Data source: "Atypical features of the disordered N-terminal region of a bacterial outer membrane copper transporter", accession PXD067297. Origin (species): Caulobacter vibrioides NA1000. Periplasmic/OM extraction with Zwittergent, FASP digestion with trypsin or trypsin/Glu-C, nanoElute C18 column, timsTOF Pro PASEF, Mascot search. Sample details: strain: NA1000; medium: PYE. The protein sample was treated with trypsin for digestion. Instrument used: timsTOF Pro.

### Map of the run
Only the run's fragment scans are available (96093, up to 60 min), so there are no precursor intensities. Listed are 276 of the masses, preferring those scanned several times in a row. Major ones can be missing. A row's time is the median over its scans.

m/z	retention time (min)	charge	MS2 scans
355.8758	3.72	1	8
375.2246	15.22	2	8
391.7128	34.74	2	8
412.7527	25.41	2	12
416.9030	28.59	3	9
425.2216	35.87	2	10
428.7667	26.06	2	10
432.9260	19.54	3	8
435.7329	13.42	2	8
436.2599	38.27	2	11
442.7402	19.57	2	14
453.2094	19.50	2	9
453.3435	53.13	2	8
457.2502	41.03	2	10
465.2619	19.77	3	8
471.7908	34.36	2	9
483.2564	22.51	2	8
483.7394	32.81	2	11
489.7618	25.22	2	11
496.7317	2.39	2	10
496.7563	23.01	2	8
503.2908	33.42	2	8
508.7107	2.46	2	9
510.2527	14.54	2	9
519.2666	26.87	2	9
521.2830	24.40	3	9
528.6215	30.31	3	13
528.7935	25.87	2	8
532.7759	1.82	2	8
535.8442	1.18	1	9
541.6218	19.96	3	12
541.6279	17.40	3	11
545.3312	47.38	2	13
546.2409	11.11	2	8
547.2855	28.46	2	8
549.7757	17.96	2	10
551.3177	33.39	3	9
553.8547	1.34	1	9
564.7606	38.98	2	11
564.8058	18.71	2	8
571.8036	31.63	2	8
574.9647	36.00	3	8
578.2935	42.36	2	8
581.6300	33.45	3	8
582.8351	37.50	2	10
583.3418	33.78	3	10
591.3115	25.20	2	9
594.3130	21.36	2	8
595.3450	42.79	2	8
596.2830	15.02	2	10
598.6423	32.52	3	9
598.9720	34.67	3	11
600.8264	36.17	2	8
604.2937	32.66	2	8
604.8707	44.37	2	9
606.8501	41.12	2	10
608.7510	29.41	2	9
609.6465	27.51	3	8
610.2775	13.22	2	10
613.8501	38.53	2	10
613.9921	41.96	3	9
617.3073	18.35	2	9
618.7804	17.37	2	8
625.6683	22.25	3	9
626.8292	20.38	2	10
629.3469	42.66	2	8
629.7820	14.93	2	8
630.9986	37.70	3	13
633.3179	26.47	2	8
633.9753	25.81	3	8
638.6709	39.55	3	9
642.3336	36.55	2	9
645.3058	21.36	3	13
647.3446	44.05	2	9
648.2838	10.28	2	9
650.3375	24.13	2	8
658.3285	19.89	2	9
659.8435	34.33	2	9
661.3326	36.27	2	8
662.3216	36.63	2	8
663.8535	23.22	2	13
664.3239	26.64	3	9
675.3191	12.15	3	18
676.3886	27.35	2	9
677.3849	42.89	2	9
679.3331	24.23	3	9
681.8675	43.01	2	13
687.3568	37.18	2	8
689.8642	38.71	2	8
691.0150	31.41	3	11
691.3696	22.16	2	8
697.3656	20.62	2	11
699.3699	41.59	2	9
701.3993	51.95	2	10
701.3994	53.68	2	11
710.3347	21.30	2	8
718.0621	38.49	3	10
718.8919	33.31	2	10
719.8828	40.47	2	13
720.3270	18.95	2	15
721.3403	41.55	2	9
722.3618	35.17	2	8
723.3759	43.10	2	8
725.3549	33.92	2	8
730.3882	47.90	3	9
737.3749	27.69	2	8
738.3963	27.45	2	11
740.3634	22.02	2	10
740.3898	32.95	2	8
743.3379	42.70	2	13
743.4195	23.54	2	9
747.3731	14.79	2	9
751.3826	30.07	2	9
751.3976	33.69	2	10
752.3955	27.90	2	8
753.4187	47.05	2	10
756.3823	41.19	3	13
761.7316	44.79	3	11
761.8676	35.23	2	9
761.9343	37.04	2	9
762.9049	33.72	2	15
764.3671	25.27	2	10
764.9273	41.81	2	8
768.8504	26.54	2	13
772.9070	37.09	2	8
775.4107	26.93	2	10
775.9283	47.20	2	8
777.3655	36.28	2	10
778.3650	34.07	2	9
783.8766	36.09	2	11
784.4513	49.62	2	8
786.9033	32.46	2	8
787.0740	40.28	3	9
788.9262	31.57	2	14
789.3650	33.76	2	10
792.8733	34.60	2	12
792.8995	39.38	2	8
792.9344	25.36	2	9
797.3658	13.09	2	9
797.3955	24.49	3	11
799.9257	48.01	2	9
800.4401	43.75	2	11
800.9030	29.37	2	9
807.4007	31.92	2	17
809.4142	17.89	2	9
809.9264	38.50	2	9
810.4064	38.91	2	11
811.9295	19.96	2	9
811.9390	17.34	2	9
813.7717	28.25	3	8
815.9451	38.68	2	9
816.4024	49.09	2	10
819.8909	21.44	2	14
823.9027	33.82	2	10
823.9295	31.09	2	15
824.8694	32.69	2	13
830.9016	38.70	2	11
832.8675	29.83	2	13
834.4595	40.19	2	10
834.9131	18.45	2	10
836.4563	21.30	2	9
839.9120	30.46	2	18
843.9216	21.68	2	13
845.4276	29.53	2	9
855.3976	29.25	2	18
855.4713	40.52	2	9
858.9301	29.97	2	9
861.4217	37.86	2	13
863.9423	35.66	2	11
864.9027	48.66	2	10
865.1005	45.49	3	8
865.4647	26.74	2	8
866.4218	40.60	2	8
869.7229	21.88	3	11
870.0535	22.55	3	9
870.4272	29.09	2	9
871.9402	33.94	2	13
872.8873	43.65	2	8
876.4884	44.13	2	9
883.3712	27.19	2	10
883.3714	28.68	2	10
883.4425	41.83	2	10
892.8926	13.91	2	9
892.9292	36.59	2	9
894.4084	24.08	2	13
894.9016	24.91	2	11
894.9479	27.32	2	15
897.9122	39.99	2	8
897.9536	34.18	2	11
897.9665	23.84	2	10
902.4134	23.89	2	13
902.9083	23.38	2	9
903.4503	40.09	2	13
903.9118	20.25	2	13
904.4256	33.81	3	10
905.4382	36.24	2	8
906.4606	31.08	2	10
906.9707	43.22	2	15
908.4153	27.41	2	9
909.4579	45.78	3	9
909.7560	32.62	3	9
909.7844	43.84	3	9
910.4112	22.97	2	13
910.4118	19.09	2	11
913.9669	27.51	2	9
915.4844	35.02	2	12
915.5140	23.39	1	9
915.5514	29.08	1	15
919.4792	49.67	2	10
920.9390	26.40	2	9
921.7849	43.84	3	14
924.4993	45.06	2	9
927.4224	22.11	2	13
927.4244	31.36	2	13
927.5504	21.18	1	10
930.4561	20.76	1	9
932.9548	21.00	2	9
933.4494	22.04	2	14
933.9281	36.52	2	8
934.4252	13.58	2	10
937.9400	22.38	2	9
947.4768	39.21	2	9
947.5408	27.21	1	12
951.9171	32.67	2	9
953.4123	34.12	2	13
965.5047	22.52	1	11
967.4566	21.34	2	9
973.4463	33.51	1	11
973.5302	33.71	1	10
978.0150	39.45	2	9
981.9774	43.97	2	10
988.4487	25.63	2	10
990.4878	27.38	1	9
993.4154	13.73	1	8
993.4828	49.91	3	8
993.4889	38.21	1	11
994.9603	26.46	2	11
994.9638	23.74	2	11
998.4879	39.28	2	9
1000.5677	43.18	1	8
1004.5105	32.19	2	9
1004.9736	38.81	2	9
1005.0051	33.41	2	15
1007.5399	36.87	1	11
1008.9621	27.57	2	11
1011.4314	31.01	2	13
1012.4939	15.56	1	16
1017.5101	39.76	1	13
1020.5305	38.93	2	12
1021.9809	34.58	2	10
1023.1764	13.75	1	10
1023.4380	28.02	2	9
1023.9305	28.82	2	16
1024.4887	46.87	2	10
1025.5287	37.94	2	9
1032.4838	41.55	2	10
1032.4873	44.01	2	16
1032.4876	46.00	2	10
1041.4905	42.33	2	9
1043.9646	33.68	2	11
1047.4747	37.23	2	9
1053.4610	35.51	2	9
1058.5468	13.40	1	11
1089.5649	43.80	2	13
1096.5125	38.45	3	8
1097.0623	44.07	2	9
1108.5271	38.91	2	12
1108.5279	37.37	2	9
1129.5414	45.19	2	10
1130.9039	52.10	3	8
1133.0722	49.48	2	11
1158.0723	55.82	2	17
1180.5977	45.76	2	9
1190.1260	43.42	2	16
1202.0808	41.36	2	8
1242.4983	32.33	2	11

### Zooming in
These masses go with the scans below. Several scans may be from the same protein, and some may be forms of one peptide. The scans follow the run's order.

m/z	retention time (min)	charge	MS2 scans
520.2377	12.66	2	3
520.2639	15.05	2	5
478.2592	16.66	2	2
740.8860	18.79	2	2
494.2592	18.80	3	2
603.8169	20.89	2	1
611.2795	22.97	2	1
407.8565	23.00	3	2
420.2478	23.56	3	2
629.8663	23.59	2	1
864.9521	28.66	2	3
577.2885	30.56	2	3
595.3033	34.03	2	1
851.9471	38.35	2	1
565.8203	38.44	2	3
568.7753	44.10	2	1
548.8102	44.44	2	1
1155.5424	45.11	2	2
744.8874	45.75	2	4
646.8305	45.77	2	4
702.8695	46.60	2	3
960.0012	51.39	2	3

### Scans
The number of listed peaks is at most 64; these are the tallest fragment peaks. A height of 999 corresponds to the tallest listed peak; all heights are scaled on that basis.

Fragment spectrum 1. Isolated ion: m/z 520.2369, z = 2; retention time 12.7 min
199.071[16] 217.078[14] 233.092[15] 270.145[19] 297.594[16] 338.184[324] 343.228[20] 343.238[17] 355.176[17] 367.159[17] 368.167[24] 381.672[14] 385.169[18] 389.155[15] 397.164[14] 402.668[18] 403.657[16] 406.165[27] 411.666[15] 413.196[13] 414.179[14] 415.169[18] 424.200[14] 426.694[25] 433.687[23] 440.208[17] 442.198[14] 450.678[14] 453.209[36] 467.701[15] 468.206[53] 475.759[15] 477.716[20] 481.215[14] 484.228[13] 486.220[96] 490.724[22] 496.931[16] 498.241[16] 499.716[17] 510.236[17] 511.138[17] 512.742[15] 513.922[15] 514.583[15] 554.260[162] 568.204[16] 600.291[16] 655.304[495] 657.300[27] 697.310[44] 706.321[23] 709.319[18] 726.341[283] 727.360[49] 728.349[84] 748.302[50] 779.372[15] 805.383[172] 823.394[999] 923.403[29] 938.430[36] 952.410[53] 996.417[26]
What it could be:
#1 TDPATTDYR 99%
Fragment matches: 199.071 [b(2)-H2O+], 217.078 [b(2)+], 270.145 [int PAT], 338.184 [y(2)+], 367.159 [b(4)-H2O+], 385.169 [b(4)+], 453.209 [y(3)+], 468.206 [b(5)-H2O+], 486.220 [b(5)+], 554.260 [y(4)+], 655.304 [y(5)+], 709.319 [y(6)-NH3+], 726.341 [y(6)+], 805.383 [y(7)-H2O+], 823.394 [y(7)+], 938.430 [y(8)+]

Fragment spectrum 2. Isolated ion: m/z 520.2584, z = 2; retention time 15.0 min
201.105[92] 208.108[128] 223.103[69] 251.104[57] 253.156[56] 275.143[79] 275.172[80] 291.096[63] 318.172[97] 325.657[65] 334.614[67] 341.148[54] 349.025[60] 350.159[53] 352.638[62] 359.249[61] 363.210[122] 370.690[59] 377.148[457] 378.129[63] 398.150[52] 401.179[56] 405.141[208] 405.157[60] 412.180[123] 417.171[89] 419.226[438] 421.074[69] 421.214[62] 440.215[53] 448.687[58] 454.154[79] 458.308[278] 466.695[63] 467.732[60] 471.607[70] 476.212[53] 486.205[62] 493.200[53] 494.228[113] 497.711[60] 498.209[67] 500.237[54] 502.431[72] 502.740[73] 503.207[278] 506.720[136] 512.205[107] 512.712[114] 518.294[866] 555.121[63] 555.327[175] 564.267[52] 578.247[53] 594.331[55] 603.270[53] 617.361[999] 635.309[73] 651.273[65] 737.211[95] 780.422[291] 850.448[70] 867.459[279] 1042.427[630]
What it could be:
#1 GDSYVVTGNK 99%
Fragment matches: 318.172 [y(3)+], 405.141 [b(4)-H2O+], 419.226 [y(4)+], 518.294 [y(5)+], 603.270 [b(6)-H2O+], 617.361 [y(6)+], 780.422 [y(7)+], 867.459 [y(8)+]

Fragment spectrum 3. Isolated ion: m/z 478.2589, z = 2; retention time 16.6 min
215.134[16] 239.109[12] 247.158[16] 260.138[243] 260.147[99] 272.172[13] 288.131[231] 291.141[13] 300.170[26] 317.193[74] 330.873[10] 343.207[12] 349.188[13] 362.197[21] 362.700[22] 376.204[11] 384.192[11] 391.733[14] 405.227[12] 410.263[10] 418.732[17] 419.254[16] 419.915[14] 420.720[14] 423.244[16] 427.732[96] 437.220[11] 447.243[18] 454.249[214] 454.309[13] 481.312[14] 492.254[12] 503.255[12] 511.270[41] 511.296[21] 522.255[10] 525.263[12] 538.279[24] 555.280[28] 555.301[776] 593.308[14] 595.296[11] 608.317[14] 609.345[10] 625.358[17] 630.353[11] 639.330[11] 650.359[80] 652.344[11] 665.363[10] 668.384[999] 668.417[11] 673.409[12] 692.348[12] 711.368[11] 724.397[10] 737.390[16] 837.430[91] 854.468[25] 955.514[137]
What it could be:
#1 TWITHAAR 99%
Fragment matches: 260.138 [a(2)+], 288.131 [b(2)+], 300.170 [y(3)-NH3+], 317.193 [y(3)+], 418.732 [y(7)-H2O++], 427.732 [y(7)++], 437.220 [y(4)-NH3+], 454.249 [y(4)+], 538.279 [y(5)-NH3+], 555.301 [y(5)+], 639.330 [b(5)+], 668.384 [y(6)+], 692.348 [b(6)-H2O+], 837.430 [y(7)-NH3+], 854.468 [y(7)+], 955.514 [p+]

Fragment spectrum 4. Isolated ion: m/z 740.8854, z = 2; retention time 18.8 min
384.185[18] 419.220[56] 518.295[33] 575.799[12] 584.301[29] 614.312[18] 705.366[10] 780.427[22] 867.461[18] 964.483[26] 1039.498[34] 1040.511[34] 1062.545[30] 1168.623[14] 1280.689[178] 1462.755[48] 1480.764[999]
Against scan 2, the neutral mass is about 441.25 Da heavier. Recurring here: scan 2's y(4)+, y(5)+, y(7)+ and y(8)+.
What it could be:
#1 AELKGDSYVVTGNK 99%
Fragment matches: 419.220 [y(4)+], 518.295 [y(5)+], 575.799 [y(11)-NH3++], 584.301 [y(11)++], 614.312 [b(6)+], 705.366 [y(13)++], 780.427 [y(7)+], 867.461 [y(8)+], 964.483 [y(9)-H2O+], 1039.498 [y(10)+], 1062.545 [b(10)+], 1280.689 [y(12)+], 1480.764 [p+]

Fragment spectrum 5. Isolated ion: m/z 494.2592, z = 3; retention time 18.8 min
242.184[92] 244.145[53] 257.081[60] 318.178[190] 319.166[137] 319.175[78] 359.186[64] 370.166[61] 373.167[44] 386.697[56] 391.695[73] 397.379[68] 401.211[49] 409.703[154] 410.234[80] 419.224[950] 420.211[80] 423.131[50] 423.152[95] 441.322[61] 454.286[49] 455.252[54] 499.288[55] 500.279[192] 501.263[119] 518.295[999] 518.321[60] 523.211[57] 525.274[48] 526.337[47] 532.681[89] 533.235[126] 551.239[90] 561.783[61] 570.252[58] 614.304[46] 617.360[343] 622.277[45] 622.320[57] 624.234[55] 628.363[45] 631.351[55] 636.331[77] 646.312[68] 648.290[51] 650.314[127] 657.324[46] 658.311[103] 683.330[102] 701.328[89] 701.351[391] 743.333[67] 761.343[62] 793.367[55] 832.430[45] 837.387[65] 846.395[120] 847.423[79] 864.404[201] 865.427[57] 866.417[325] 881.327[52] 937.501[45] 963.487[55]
The same neutral mass as scan 4, at another charge and at about the same time. The peaks in common include scan 4's b(6)+, y(4)+ and y(5)+.
What it could be:
#1 AELKGDSYVVTGNK 99%
Fragment matches: 242.184 [int LK], 318.178 [y(3)+], 401.211 [y(4)-H2O+], 419.224 [y(4)+], 423.152 [int GDSY], 499.288 [b(5)+], 500.279 [y(5)-H2O+], 501.263 [y(5)-NH3+], 518.295 [y(5)+], 614.304 [b(6)+], 617.360 [y(6)+], 683.330 [b(7)-H2O+], 701.351 [b(7)+], 846.395 [b(8)-H2O+], 864.404 [b(8)+], 963.487 [b(9)+]

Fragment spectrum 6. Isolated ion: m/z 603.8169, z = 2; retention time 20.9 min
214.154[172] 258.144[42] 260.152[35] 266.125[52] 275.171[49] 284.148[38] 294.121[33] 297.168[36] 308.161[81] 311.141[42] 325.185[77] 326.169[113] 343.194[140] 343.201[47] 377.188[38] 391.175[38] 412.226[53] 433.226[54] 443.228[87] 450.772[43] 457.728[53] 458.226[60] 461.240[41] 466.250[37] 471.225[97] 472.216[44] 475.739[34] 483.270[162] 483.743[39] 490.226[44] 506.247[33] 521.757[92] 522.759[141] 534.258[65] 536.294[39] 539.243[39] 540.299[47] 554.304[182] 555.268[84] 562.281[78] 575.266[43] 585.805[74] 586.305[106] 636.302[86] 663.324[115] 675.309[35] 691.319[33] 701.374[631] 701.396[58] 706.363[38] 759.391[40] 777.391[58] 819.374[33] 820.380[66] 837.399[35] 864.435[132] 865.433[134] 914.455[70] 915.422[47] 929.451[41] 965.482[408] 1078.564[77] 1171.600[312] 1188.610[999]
What it could be:
#1 QLTYFAAHQK 99%
Fragment matches: 214.154 [a(2)+], 258.144 [y(2)-NH3+], 266.125 [int HQ], 275.171 [y(2)+], 311.141 [int YF], 325.185 [b(3)-H2O+], 326.169 [b(3)-NH3+], 343.194 [b(3)+], 412.226 [y(3)+], 457.728 [b(8)-H2O++], 458.226 [b(8)-NH3++], 483.270 [y(4)+], 521.757 [b(9)-H2O++], 554.304 [y(5)+], 636.302 [b(5)-NH3+], 701.374 [y(6)+], 706.363 [b(6)-H2O+], 777.391 [b(7)-H2O+], 864.435 [y(7)+], 865.433 [y(7)+ isotope], 914.455 [b(8)-H2O+], 915.422 [b(8)-NH3+], 965.482 [y(8)+], 1078.564 [y(9)+]

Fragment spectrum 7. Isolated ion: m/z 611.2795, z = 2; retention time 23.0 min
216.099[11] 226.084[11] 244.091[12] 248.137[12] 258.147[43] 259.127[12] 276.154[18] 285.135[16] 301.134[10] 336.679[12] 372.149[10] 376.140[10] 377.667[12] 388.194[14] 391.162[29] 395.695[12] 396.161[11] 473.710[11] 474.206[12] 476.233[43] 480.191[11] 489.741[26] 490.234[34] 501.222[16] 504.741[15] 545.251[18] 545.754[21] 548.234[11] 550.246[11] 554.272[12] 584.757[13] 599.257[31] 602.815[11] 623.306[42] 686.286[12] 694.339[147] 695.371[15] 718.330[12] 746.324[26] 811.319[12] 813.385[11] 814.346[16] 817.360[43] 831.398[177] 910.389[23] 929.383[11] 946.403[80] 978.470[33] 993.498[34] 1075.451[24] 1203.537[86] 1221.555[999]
What it could be:
#1 DQFHAFAEEK 99%
Fragment matches: 216.099 [a(2)+], 226.084 [b(2)-H2O+], 244.091 [b(2)+], 258.147 [y(2)-H2O+], 259.127 [y(2)-NH3+], 276.154 [y(2)+], 391.162 [b(3)+], 473.710 [b(8)++], 476.233 [y(4)+], 489.741 [y(8)++], 545.251 [y(9)-NH3++], 545.754 [y(9)-NH3++ isotope], 599.257 [b(5)+], 623.306 [y(5)+], 694.339 [y(6)+], 718.330 [a(6)+], 746.324 [b(6)+], 813.385 [y(7)-H2O+], 817.360 [b(7)+], 831.398 [y(7)+], 929.383 [b(8)-NH3+], 946.403 [b(8)+], 978.470 [y(8)+], 1075.451 [b(9)+], 1221.555 [p+]

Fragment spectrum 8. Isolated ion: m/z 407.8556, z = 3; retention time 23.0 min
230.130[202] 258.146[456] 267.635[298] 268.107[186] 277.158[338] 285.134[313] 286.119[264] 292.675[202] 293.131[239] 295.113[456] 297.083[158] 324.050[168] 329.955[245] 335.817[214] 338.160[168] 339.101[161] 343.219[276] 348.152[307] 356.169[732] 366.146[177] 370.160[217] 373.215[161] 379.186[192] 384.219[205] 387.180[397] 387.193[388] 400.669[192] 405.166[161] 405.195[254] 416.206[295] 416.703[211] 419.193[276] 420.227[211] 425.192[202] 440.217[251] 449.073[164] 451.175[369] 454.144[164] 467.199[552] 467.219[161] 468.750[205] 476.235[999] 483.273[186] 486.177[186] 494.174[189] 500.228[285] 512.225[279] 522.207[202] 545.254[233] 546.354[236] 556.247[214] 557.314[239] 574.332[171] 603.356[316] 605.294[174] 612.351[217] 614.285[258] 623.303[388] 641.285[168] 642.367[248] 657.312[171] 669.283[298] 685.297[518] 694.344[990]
Same neutral mass as scan 7, at another charge and at about the same time. Shared peaks include scan 7's y(4)+, y(5)+ and y(6)+.
What it could be:
#1 DQFHAFAEEK 98%
Fragment matches: 258.146 [y(2)-H2O+], 356.169 [int FHA], 387.193 [y(3)-H2O+], 400.669 [b(7)-NH3++], 405.195 [y(3)+], 416.206 [y(7)++], 419.193 [int AFAE], 476.235 [y(4)+], 545.254 [y(9)-NH3++], 605.294 [y(5)-H2O+], 623.303 [y(5)+], 694.344 [y(6)+]

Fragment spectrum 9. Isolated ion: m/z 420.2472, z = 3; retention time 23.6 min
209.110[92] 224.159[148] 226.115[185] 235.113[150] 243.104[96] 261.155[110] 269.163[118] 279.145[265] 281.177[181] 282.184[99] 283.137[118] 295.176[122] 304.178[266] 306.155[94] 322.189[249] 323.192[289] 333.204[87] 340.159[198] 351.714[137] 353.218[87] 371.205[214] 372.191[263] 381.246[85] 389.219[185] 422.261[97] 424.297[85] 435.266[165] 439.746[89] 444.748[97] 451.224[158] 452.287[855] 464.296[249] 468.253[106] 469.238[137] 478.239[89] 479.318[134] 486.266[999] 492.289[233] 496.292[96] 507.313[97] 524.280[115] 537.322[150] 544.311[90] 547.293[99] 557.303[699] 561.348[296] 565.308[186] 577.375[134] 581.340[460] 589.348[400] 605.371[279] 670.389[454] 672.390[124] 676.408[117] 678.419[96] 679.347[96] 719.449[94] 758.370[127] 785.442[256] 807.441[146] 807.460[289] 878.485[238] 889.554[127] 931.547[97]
What it could be:
#1 PAVLAHIAPQGGK 99%
Fragment matches: 261.155 [y(3)+], 283.137 [int PQG], 295.176 [b(6)++], 322.189 [int LAH], 340.159 [int PQGG], 351.714 [b(7)++], 371.205 [y(4)-H2O+], 372.191 [y(4)-NH3+], 381.246 [b(4)+], 389.219 [y(4)+], 439.746 [y(9)++], 452.287 [b(5)+], 469.238 [y(5)-NH3+], 486.266 [y(5)+], 496.292 [y(10)++], 557.303 [y(6)+], 561.348 [a(6)+], 581.340 [y(12)++], 589.348 [b(6)+], 670.389 [y(7)+], 807.441 [y(8)+], 878.485 [y(9)+]

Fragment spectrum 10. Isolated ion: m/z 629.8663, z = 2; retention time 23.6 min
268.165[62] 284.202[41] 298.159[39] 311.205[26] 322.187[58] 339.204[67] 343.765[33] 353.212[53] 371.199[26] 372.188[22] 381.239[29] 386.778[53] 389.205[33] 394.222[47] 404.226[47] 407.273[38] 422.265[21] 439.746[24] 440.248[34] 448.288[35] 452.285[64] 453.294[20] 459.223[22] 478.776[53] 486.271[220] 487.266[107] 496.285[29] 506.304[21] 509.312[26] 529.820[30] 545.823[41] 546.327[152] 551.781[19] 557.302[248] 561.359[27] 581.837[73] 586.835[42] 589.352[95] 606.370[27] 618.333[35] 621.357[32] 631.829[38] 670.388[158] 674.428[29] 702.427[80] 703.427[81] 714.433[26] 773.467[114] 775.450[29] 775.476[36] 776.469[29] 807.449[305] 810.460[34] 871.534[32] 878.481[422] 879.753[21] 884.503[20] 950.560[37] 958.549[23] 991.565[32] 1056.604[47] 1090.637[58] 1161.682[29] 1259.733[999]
Same neutral mass as scan 9, in a different charge state and at about the same time. The peaks in common include that scan's b(6)+, y(5)+, y(6)+, y(7)+, y(8)+, y(9)+, y(9)++ and y(10)++.
What it could be:
#1 PAVLAHIAPQGGK 99%
Fragment matches: 268.165 [b(3)+], 322.187 [int LAH], 372.188 [y(4)-NH3+], 404.226 [y(8)++], 439.746 [y(9)++], 452.285 [b(5)+], 486.271 [y(5)+], 496.285 [y(10)++], 545.823 [y(11)++], 557.302 [y(6)+], 589.352 [b(6)+], 621.357 [p-NH3++], 670.388 [y(7)+], 702.427 [b(7)+], 773.467 [b(8)+], 807.449 [y(8)+], 878.481 [y(9)+], 991.565 [y(10)+], 1090.637 [y(11)+], 1161.682 [y(12)+]

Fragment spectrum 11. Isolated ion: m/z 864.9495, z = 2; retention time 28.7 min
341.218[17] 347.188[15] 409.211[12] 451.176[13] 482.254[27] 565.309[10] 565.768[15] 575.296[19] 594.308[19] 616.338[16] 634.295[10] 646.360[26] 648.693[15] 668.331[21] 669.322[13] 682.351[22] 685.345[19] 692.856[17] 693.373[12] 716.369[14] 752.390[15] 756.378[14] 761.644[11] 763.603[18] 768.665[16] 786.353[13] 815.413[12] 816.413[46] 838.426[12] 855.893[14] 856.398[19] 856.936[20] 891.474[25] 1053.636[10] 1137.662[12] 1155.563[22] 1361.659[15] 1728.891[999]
What it could be:
#1 VPTAHSVAQVASYAEAK 90%
Fragment matches: 347.188 [y(3)+], 575.296 [b(6)-H2O+], 668.331 [y(6)+], 716.369 [y(14)++], 756.378 [b(15)++], 815.413 [y(16)++], 838.426 [y(8)+], 891.474 [b(9)+], 1728.891 [p+]

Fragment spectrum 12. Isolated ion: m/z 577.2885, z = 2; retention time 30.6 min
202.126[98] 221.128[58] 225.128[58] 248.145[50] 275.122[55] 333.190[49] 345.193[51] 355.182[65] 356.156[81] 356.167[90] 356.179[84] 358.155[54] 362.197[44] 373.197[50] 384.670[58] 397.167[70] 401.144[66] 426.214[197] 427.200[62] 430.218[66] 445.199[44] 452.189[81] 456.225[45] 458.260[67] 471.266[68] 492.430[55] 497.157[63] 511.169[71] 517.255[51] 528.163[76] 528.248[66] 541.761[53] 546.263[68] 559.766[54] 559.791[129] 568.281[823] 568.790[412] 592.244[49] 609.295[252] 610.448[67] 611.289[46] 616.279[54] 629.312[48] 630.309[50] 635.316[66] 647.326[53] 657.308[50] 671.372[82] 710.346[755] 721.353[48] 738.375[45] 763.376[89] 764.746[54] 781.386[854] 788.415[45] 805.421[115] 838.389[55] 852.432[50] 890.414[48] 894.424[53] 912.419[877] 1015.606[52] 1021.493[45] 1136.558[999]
What it could be:
#1 QLMATFESAR 99%
Fragment matches: 225.128 [b(2)-NH3+], 333.190 [y(3)+], 345.193 [a(3)+], 355.182 [b(3)-H2O+], 356.167 [b(3)-NH3+], 373.197 [b(3)+], 426.214 [b(4)-H2O+], 427.200 [b(4)-NH3+], 445.199 [y(4)-NH3+], 528.248 [b(5)-NH3+], 568.281 [p-H2O++], 609.295 [y(5)+], 710.346 [y(6)+], 763.376 [y(7)-H2O+], 781.386 [y(7)+], 890.414 [b(8)-H2O+], 894.424 [y(8)-H2O+], 912.419 [y(8)+]

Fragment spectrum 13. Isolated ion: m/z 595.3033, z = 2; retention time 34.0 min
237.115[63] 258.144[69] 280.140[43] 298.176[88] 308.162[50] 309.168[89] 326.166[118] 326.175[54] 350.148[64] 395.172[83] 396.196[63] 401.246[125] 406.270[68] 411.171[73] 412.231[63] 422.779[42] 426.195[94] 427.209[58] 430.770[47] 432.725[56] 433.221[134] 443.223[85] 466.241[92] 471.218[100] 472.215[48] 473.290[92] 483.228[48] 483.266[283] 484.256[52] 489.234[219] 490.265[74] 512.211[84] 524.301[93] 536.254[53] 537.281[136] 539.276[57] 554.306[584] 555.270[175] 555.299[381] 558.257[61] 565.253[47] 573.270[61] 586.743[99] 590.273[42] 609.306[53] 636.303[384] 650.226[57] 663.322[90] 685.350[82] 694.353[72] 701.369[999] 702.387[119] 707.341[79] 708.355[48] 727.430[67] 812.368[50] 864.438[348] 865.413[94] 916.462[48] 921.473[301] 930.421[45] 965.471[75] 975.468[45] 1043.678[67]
Relative to scan 6, this peptide measures about 17.03 Da lighter. Recurring here: that scan's y(3)+, y(4)+, y(5)+, y(6)+, y(7)+ and y(8)+. Moved by the same mass: scan 6's b(3)+ to 326.175.
What it could be:
#1 [-17.0265]-QLTYFAAHQK 99%
Fragment matches: 258.144 [y(2)-NH3+], 280.140 [int AAH], 298.176 [a(3)+], 308.162 [b(3)-H2O+], 326.175 [b(3)+], 412.231 [y(3)+], 427.209 [int FAAH], 432.725 [y(7)++], 466.241 [y(4)-NH3+], 471.218 [b(4)-H2O+], 472.215 [b(4)-NH3+], 483.228 [int TYFA], 483.266 [y(4)+], 489.234 [b(4)+], 537.281 [y(5)-NH3+], 554.306 [y(5)+], 636.303 [b(5)+], 701.369 [y(6)+], 707.341 [b(6)+], 864.438 [y(7)+], 965.471 [y(8)+]

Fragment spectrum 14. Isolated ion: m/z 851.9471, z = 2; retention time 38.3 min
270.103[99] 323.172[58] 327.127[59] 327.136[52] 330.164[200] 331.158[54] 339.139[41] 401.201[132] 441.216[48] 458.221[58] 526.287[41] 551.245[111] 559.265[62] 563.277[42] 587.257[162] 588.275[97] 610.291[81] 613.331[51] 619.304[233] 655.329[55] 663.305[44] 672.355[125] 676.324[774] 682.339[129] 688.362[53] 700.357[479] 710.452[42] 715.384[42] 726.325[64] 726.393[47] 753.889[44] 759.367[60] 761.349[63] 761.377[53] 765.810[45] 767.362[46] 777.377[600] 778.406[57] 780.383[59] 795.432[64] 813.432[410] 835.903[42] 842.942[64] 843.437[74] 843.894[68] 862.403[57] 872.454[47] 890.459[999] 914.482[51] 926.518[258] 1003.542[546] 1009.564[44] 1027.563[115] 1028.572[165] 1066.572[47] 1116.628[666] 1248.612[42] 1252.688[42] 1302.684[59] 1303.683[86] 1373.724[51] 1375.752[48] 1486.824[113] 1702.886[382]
What it could be:
#1 SEIAGELILTGGTDAQK 99%
Fragment matches: 330.164 [b(3)+], 401.201 [b(4)+], 458.221 [b(5)+], 587.257 [b(6)+], 619.304 [y(6)+], 672.355 [a(7)+], 676.324 [y(7)+], 682.339 [b(7)-H2O+], 700.357 [b(7)+], 759.367 [y(8)-H2O+], 777.377 [y(8)+], 795.432 [b(8)-H2O+], 813.432 [b(8)+], 842.942 [p-H2O++], 843.437 [p-NH3++], 872.454 [y(9)-H2O+], 890.459 [y(9)+], 926.518 [b(9)+], 1003.542 [y(10)+], 1009.564 [b(10)-H2O+], 1027.563 [b(10)+], 1066.572 [b(11)-H2O+], 1116.628 [y(11)+], 1302.684 [y(13)+], 1303.683 [y(13)+ isotope], 1373.724 [y(14)+], 1486.824 [y(15)+], 1702.886 [p+]

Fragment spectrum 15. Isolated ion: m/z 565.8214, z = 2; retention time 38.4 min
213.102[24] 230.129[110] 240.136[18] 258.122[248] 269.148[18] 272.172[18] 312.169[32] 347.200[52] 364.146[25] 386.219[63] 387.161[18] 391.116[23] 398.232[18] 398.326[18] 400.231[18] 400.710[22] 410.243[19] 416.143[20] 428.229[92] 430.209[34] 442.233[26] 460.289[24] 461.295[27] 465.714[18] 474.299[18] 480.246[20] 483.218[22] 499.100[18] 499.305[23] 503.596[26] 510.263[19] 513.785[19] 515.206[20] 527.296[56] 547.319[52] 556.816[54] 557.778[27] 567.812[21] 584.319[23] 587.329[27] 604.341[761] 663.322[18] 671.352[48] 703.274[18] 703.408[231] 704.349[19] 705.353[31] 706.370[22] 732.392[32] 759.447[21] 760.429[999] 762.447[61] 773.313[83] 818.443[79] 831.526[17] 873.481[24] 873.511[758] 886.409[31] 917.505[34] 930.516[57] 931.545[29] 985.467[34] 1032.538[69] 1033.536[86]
What it could be:
#1 AWIGVGSLATR 99%
Fragment matches: 230.129 [a(2)+], 258.122 [b(2)+], 347.200 [y(3)+], 400.231 [a(4)+], 428.229 [b(4)+], 460.289 [y(4)+], 499.305 [a(5)+], 527.296 [b(5)+], 547.319 [y(5)+], 556.816 [p-H2O++], 584.319 [b(6)+], 604.341 [y(6)+], 671.352 [b(7)+], 703.408 [y(7)+], 760.429 [y(8)+], 873.511 [y(9)+]

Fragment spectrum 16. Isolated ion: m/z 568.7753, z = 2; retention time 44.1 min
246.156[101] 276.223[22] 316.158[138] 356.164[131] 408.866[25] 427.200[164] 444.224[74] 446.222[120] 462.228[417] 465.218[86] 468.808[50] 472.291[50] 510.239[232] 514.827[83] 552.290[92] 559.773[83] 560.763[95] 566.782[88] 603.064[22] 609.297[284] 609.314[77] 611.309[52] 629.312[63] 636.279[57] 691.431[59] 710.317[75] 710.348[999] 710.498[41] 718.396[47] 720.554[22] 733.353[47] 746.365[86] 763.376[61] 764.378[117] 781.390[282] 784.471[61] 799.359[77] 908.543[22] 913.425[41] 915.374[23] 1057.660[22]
Relative to scan 12, this peptide measures about 17.03 Da lighter. Recurring here: that scan's y(5)+, y(6)+ and y(7)+. Moved by the same mass: that scan's b(3)+ to 356.164.
What it could be:
#1 [-17.0265]-QLMATFESAR 99%
Fragment matches: 246.156 [y(2)+], 316.158 [y(3)-NH3+], 356.164 [b(3)+], 427.200 [b(4)+], 444.224 [y(4)-H2O+], 462.228 [y(4)+], 510.239 [b(5)-H2O+], 559.773 [p-H2O++], 609.297 [y(5)+], 710.348 [y(6)+], 763.376 [y(7)-H2O+], 781.390 [y(7)+]

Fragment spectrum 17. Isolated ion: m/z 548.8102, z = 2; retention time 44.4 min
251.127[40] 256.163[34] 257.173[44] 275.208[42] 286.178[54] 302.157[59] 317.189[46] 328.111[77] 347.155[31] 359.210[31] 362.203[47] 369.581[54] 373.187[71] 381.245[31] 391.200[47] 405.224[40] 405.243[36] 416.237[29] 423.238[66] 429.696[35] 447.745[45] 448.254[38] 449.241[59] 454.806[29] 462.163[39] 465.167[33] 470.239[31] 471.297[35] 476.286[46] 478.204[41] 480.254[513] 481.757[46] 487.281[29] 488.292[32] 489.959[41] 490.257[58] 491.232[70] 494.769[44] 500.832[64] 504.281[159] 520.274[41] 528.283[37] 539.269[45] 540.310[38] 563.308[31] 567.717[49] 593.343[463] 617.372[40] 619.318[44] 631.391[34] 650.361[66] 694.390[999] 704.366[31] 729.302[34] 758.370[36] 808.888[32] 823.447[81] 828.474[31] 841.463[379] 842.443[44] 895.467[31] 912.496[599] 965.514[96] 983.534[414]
What it could be:
#1 LAAFTLGFTR 99%
Fragment matches: 256.163 [b(3)+], 391.200 [int AAFT], 405.224 [y(3)-H2O+], 423.238 [y(3)+], 447.745 [y(8)-H2O++], 476.286 [a(5)+], 480.254 [y(4)+], 504.281 [b(5)+], 593.343 [y(5)+], 617.372 [b(6)+], 694.390 [y(6)+], 823.447 [y(7)-H2O+], 841.463 [y(7)+], 895.467 [y(8)-NH3+], 912.496 [y(8)+], 965.514 [y(9)-H2O+], 983.534 [y(9)+]

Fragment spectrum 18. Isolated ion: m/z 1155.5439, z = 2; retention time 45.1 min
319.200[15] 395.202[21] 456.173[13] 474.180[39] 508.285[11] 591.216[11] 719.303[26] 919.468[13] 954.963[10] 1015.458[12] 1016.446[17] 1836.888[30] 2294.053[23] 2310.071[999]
What it could be:
#1 GTDEAPFPAEGMSGGEIGVIGYR 60%
Fragment matches: 395.202 [y(3)+], 456.173 [b(5)-H2O+], 474.180 [b(5)+], 508.285 [y(4)+], 1836.888 [y(18)+], 2310.071 [p+]

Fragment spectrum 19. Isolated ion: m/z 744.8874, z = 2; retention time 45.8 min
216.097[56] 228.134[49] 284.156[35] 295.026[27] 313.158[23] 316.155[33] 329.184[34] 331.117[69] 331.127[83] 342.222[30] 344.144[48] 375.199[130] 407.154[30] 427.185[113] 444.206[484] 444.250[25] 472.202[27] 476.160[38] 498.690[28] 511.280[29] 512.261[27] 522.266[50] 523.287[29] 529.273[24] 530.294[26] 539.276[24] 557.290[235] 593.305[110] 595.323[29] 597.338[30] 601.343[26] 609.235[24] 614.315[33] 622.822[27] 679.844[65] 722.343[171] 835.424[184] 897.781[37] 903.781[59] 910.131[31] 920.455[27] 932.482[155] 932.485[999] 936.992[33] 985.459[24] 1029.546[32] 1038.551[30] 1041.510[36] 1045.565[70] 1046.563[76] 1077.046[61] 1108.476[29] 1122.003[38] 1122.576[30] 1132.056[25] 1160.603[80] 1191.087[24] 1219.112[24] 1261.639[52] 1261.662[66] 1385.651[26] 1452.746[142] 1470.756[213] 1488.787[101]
What it could be:
#1 INTDLPIEAFAER 99%
Fragment matches: 216.097 [int NT], 228.134 [b(2)+], 329.184 [b(3)+], 331.127 [int NTD], 375.199 [y(3)+], 427.185 [b(4)-NH3+], 444.206 [b(4)+], 522.266 [y(4)+], 523.287 [y(9)++], 539.276 [b(5)-H2O+], 557.290 [b(5)+], 593.305 [y(5)+], 622.822 [y(11)-NH3++], 679.844 [y(12)-NH3++], 722.343 [y(6)+], 835.424 [y(7)+], 932.485 [y(8)+], 1045.565 [y(9)+], 1046.563 [y(9)+ isotope], 1160.603 [y(10)+], 1261.639 [y(11)+]

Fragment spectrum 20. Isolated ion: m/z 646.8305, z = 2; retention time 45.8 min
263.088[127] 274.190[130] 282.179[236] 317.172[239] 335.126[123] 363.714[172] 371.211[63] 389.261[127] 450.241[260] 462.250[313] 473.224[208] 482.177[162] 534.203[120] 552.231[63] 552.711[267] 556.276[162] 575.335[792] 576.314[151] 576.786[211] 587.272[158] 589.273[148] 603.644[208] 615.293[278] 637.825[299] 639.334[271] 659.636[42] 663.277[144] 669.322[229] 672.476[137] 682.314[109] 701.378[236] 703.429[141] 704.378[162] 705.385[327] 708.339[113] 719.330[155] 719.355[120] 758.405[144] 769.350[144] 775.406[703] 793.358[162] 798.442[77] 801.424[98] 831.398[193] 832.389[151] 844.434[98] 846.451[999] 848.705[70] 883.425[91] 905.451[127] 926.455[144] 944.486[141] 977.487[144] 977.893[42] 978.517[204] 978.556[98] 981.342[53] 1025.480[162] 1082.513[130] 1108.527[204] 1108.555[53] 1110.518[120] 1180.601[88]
What it could be:
#1 LAMMAAEIMGVR 99%
Fragment matches: 274.190 [y(2)+], 462.250 [y(4)+], 575.335 [y(5)+], 589.273 [b(6)+], 637.825 [p-H2O++], 704.378 [y(6)+], 775.406 [y(7)+], 831.398 [b(8)+], 846.451 [y(8)+], 977.487 [y(9)+], 1108.527 [y(10)+]

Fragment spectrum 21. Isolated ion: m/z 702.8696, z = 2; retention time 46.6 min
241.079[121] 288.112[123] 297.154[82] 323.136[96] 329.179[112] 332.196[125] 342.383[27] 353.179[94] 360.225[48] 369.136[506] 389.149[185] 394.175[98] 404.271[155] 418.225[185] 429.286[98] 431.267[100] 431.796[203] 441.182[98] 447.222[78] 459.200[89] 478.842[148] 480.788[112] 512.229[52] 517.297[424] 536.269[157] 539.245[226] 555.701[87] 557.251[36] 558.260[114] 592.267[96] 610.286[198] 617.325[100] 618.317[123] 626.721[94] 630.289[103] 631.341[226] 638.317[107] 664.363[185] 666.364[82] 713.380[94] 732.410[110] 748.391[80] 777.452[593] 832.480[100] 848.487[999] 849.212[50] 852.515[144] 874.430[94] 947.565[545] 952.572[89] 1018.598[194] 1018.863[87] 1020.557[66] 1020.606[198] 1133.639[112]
What it could be:
#1 EAADAVALFVAEAK 99%
Fragment matches: 329.179 [y(3)-H2O+], 332.196 [int ALF], 360.225 [int LFV], 369.136 [b(4)-H2O+], 418.225 [y(4)+], 431.267 [int VALF], 447.222 [int FVAE], 517.297 [y(5)+], 539.245 [b(6)-H2O+], 557.251 [b(6)+], 610.286 [b(7)-H2O+], 664.363 [y(6)+], 777.452 [y(7)+], 848.487 [y(8)+], 947.565 [y(9)+], 1018.598 [y(10)+], 1133.639 [y(11)+]

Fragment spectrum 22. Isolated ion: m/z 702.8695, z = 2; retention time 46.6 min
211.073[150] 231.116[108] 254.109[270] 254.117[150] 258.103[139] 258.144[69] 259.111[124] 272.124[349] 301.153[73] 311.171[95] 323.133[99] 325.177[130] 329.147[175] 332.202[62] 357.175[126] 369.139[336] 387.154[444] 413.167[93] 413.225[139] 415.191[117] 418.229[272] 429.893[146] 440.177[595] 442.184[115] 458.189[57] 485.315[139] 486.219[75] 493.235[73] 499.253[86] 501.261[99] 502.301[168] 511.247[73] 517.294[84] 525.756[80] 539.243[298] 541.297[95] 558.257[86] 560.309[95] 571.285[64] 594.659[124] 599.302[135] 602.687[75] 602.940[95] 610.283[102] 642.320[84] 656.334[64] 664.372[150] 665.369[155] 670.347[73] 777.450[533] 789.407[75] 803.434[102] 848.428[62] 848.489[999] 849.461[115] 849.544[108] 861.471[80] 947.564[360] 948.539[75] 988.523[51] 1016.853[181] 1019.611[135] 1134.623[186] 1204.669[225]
Same precursor as scan 21 and at about the same time. The peaks in common include that scan's y(4)+, y(5)+, y(6)+, y(7)+, y(8)+ and y(9)+.
What it could be:
#1 EAADAVALFVAEAK 99%
Fragment matches: 254.117 [b(3)-H2O+], 272.124 [b(3)+], 329.147 [int AADA], 357.175 [int ADAV], 369.139 [b(4)-H2O+], 387.154 [b(4)+], 418.229 [y(4)+], 440.177 [b(5)-H2O+], 458.189 [b(5)+], 517.294 [y(5)+], 539.243 [b(6)-H2O+], 610.283 [b(7)-H2O+], 664.372 [y(6)+], 777.450 [y(7)+], 848.489 [y(8)+], 947.564 [y(9)+], 1204.669 [y(12)+]

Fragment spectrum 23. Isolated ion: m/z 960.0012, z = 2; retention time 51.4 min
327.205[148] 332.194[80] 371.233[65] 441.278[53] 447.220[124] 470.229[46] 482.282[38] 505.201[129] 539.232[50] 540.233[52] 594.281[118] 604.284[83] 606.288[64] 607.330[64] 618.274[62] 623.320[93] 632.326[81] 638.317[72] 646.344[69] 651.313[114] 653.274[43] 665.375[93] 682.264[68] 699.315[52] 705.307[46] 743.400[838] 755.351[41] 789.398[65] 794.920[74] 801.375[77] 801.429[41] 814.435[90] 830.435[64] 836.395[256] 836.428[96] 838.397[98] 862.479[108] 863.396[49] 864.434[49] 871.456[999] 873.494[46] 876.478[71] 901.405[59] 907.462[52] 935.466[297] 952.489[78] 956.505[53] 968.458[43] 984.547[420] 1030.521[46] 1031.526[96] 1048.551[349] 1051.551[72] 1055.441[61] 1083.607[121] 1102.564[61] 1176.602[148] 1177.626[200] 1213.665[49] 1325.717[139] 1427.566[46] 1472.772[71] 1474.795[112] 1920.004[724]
What it could be:
#1 AFLDFGGQVIGAPDVTGVR 99%
Fragment matches: 332.194 [b(3)+], 447.220 [b(4)+], 594.281 [b(5)+], 646.344 [y(6)+], 651.313 [b(6)+], 743.400 [y(7)+], 814.435 [y(8)+], 836.395 [b(8)+], 871.456 [y(9)+], 907.462 [a(9)+], 935.466 [b(9)+], 984.547 [y(10)+], 1030.521 [b(10)-H2O+], 1031.526 [b(10)-NH3+], 1048.551 [b(10)+], 1083.607 [y(11)+], 1176.602 [b(12)+], 1325.717 [y(14)+], 1472.772 [y(15)+]

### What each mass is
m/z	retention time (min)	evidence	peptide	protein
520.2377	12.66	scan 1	TDPATTDYR	Acyl-CoA dehydrogenase (A0A0H3CAZ0)
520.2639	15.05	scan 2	GDSYVVTGNK	Acyl-CoA dehydrogenase (A0A0H3CAZ0)
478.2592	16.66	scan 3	TWITHAAR	Acyl-CoA dehydrogenase (A0A0H3CAZ0)
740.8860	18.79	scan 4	AELKGDSYVVTGNK	Acyl-CoA dehydrogenase (A0A0H3CAZ0)
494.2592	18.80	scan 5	AELKGDSYVVTGNK	Acyl-CoA dehydrogenase (A0A0H3CAZ0)
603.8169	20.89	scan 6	QLTYFAAHQK	Acyl-CoA dehydrogenase (A0A0H3CAZ0)
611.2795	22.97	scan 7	DQFHAFAEEK	Acyl-CoA dehydrogenase (A0A0H3CAZ0)
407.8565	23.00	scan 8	DQFHAFAEEK	Acyl-CoA dehydrogenase (A0A0H3CAZ0)
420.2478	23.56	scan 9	PAVLAHIAPQGGK	Acyl-CoA dehydrogenase (A0A0H3CAZ0)
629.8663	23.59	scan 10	PAVLAHIAPQGGK	Acyl-CoA dehydrogenase (A0A0H3CAZ0)
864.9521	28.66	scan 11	VPTAHSVAQVASYAEAK	Prolyl 4-hydroxylase, alpha subunit (A0A0H3CBT9)
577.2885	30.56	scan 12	QLMATFESAR	Acyl-CoA dehydrogenase (A0A0H3CAZ0)
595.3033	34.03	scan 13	[-17.0265]-QLTYFAAHQK	Acyl-CoA dehydrogenase (A0A0H3CAZ0)
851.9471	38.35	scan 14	SEIAGELILTGGTDAQK	Acyl-CoA dehydrogenase (A0A0H3CAZ0)
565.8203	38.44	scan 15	AWIGVGSLATR	Acyl-CoA dehydrogenase (A0A0H3CAZ0)
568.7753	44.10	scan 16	[-17.0265]-QLMATFESAR	Acyl-CoA dehydrogenase (A0A0H3CAZ0)
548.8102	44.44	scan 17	LAAFTLGFTR	Prolyl 4-hydroxylase, alpha subunit (A0A0H3CBT9)
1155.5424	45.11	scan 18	GTDEAPFPAEGMSGGEIGVIGYR (uncertain)	Acyl-CoA dehydrogenase (A0A0H3CAZ0), if the peptide is right
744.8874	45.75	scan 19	INTDLPIEAFAER	Prolyl 4-hydroxylase, alpha subunit (A0A0H3CBT9)
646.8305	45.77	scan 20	LAMMAAEIMGVR	Acyl-CoA dehydrogenase (A0A0H3CAZ0)
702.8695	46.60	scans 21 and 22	EAADAVALFVAEAK	Acyl-CoA dehydrogenase (A0A0H3CAZ0)
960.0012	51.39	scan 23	AFLDFGGQVIGAPDVTGVR	Prolyl 4-hydroxylase, alpha subunit (A0A0H3CBT9)

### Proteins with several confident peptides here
- Scans 1, 2, 3, 4, 5, 6, 7, 8, 9, 10, 12, 13, 14, 15, 16, 20, 21 and 22: 12 peptides of Acyl-CoA dehydrogenase (CCNA_03184, A0A0H3CAZ0). These scans cover residues 24-50, 186-195, 252-279, 313-334, 344-352, 416-425 and 467-488 of its 564 residues. Scan 18 may belong here too.
- Scans 11, 17, 19 and 23: 4 peptides of Prolyl 4-hydroxylase, alpha subunit (CCNA_02912, A0A0H3CBT9). These scans cover residues 9-21, 125-143, 168-177 and 212-228 of its 243 residues.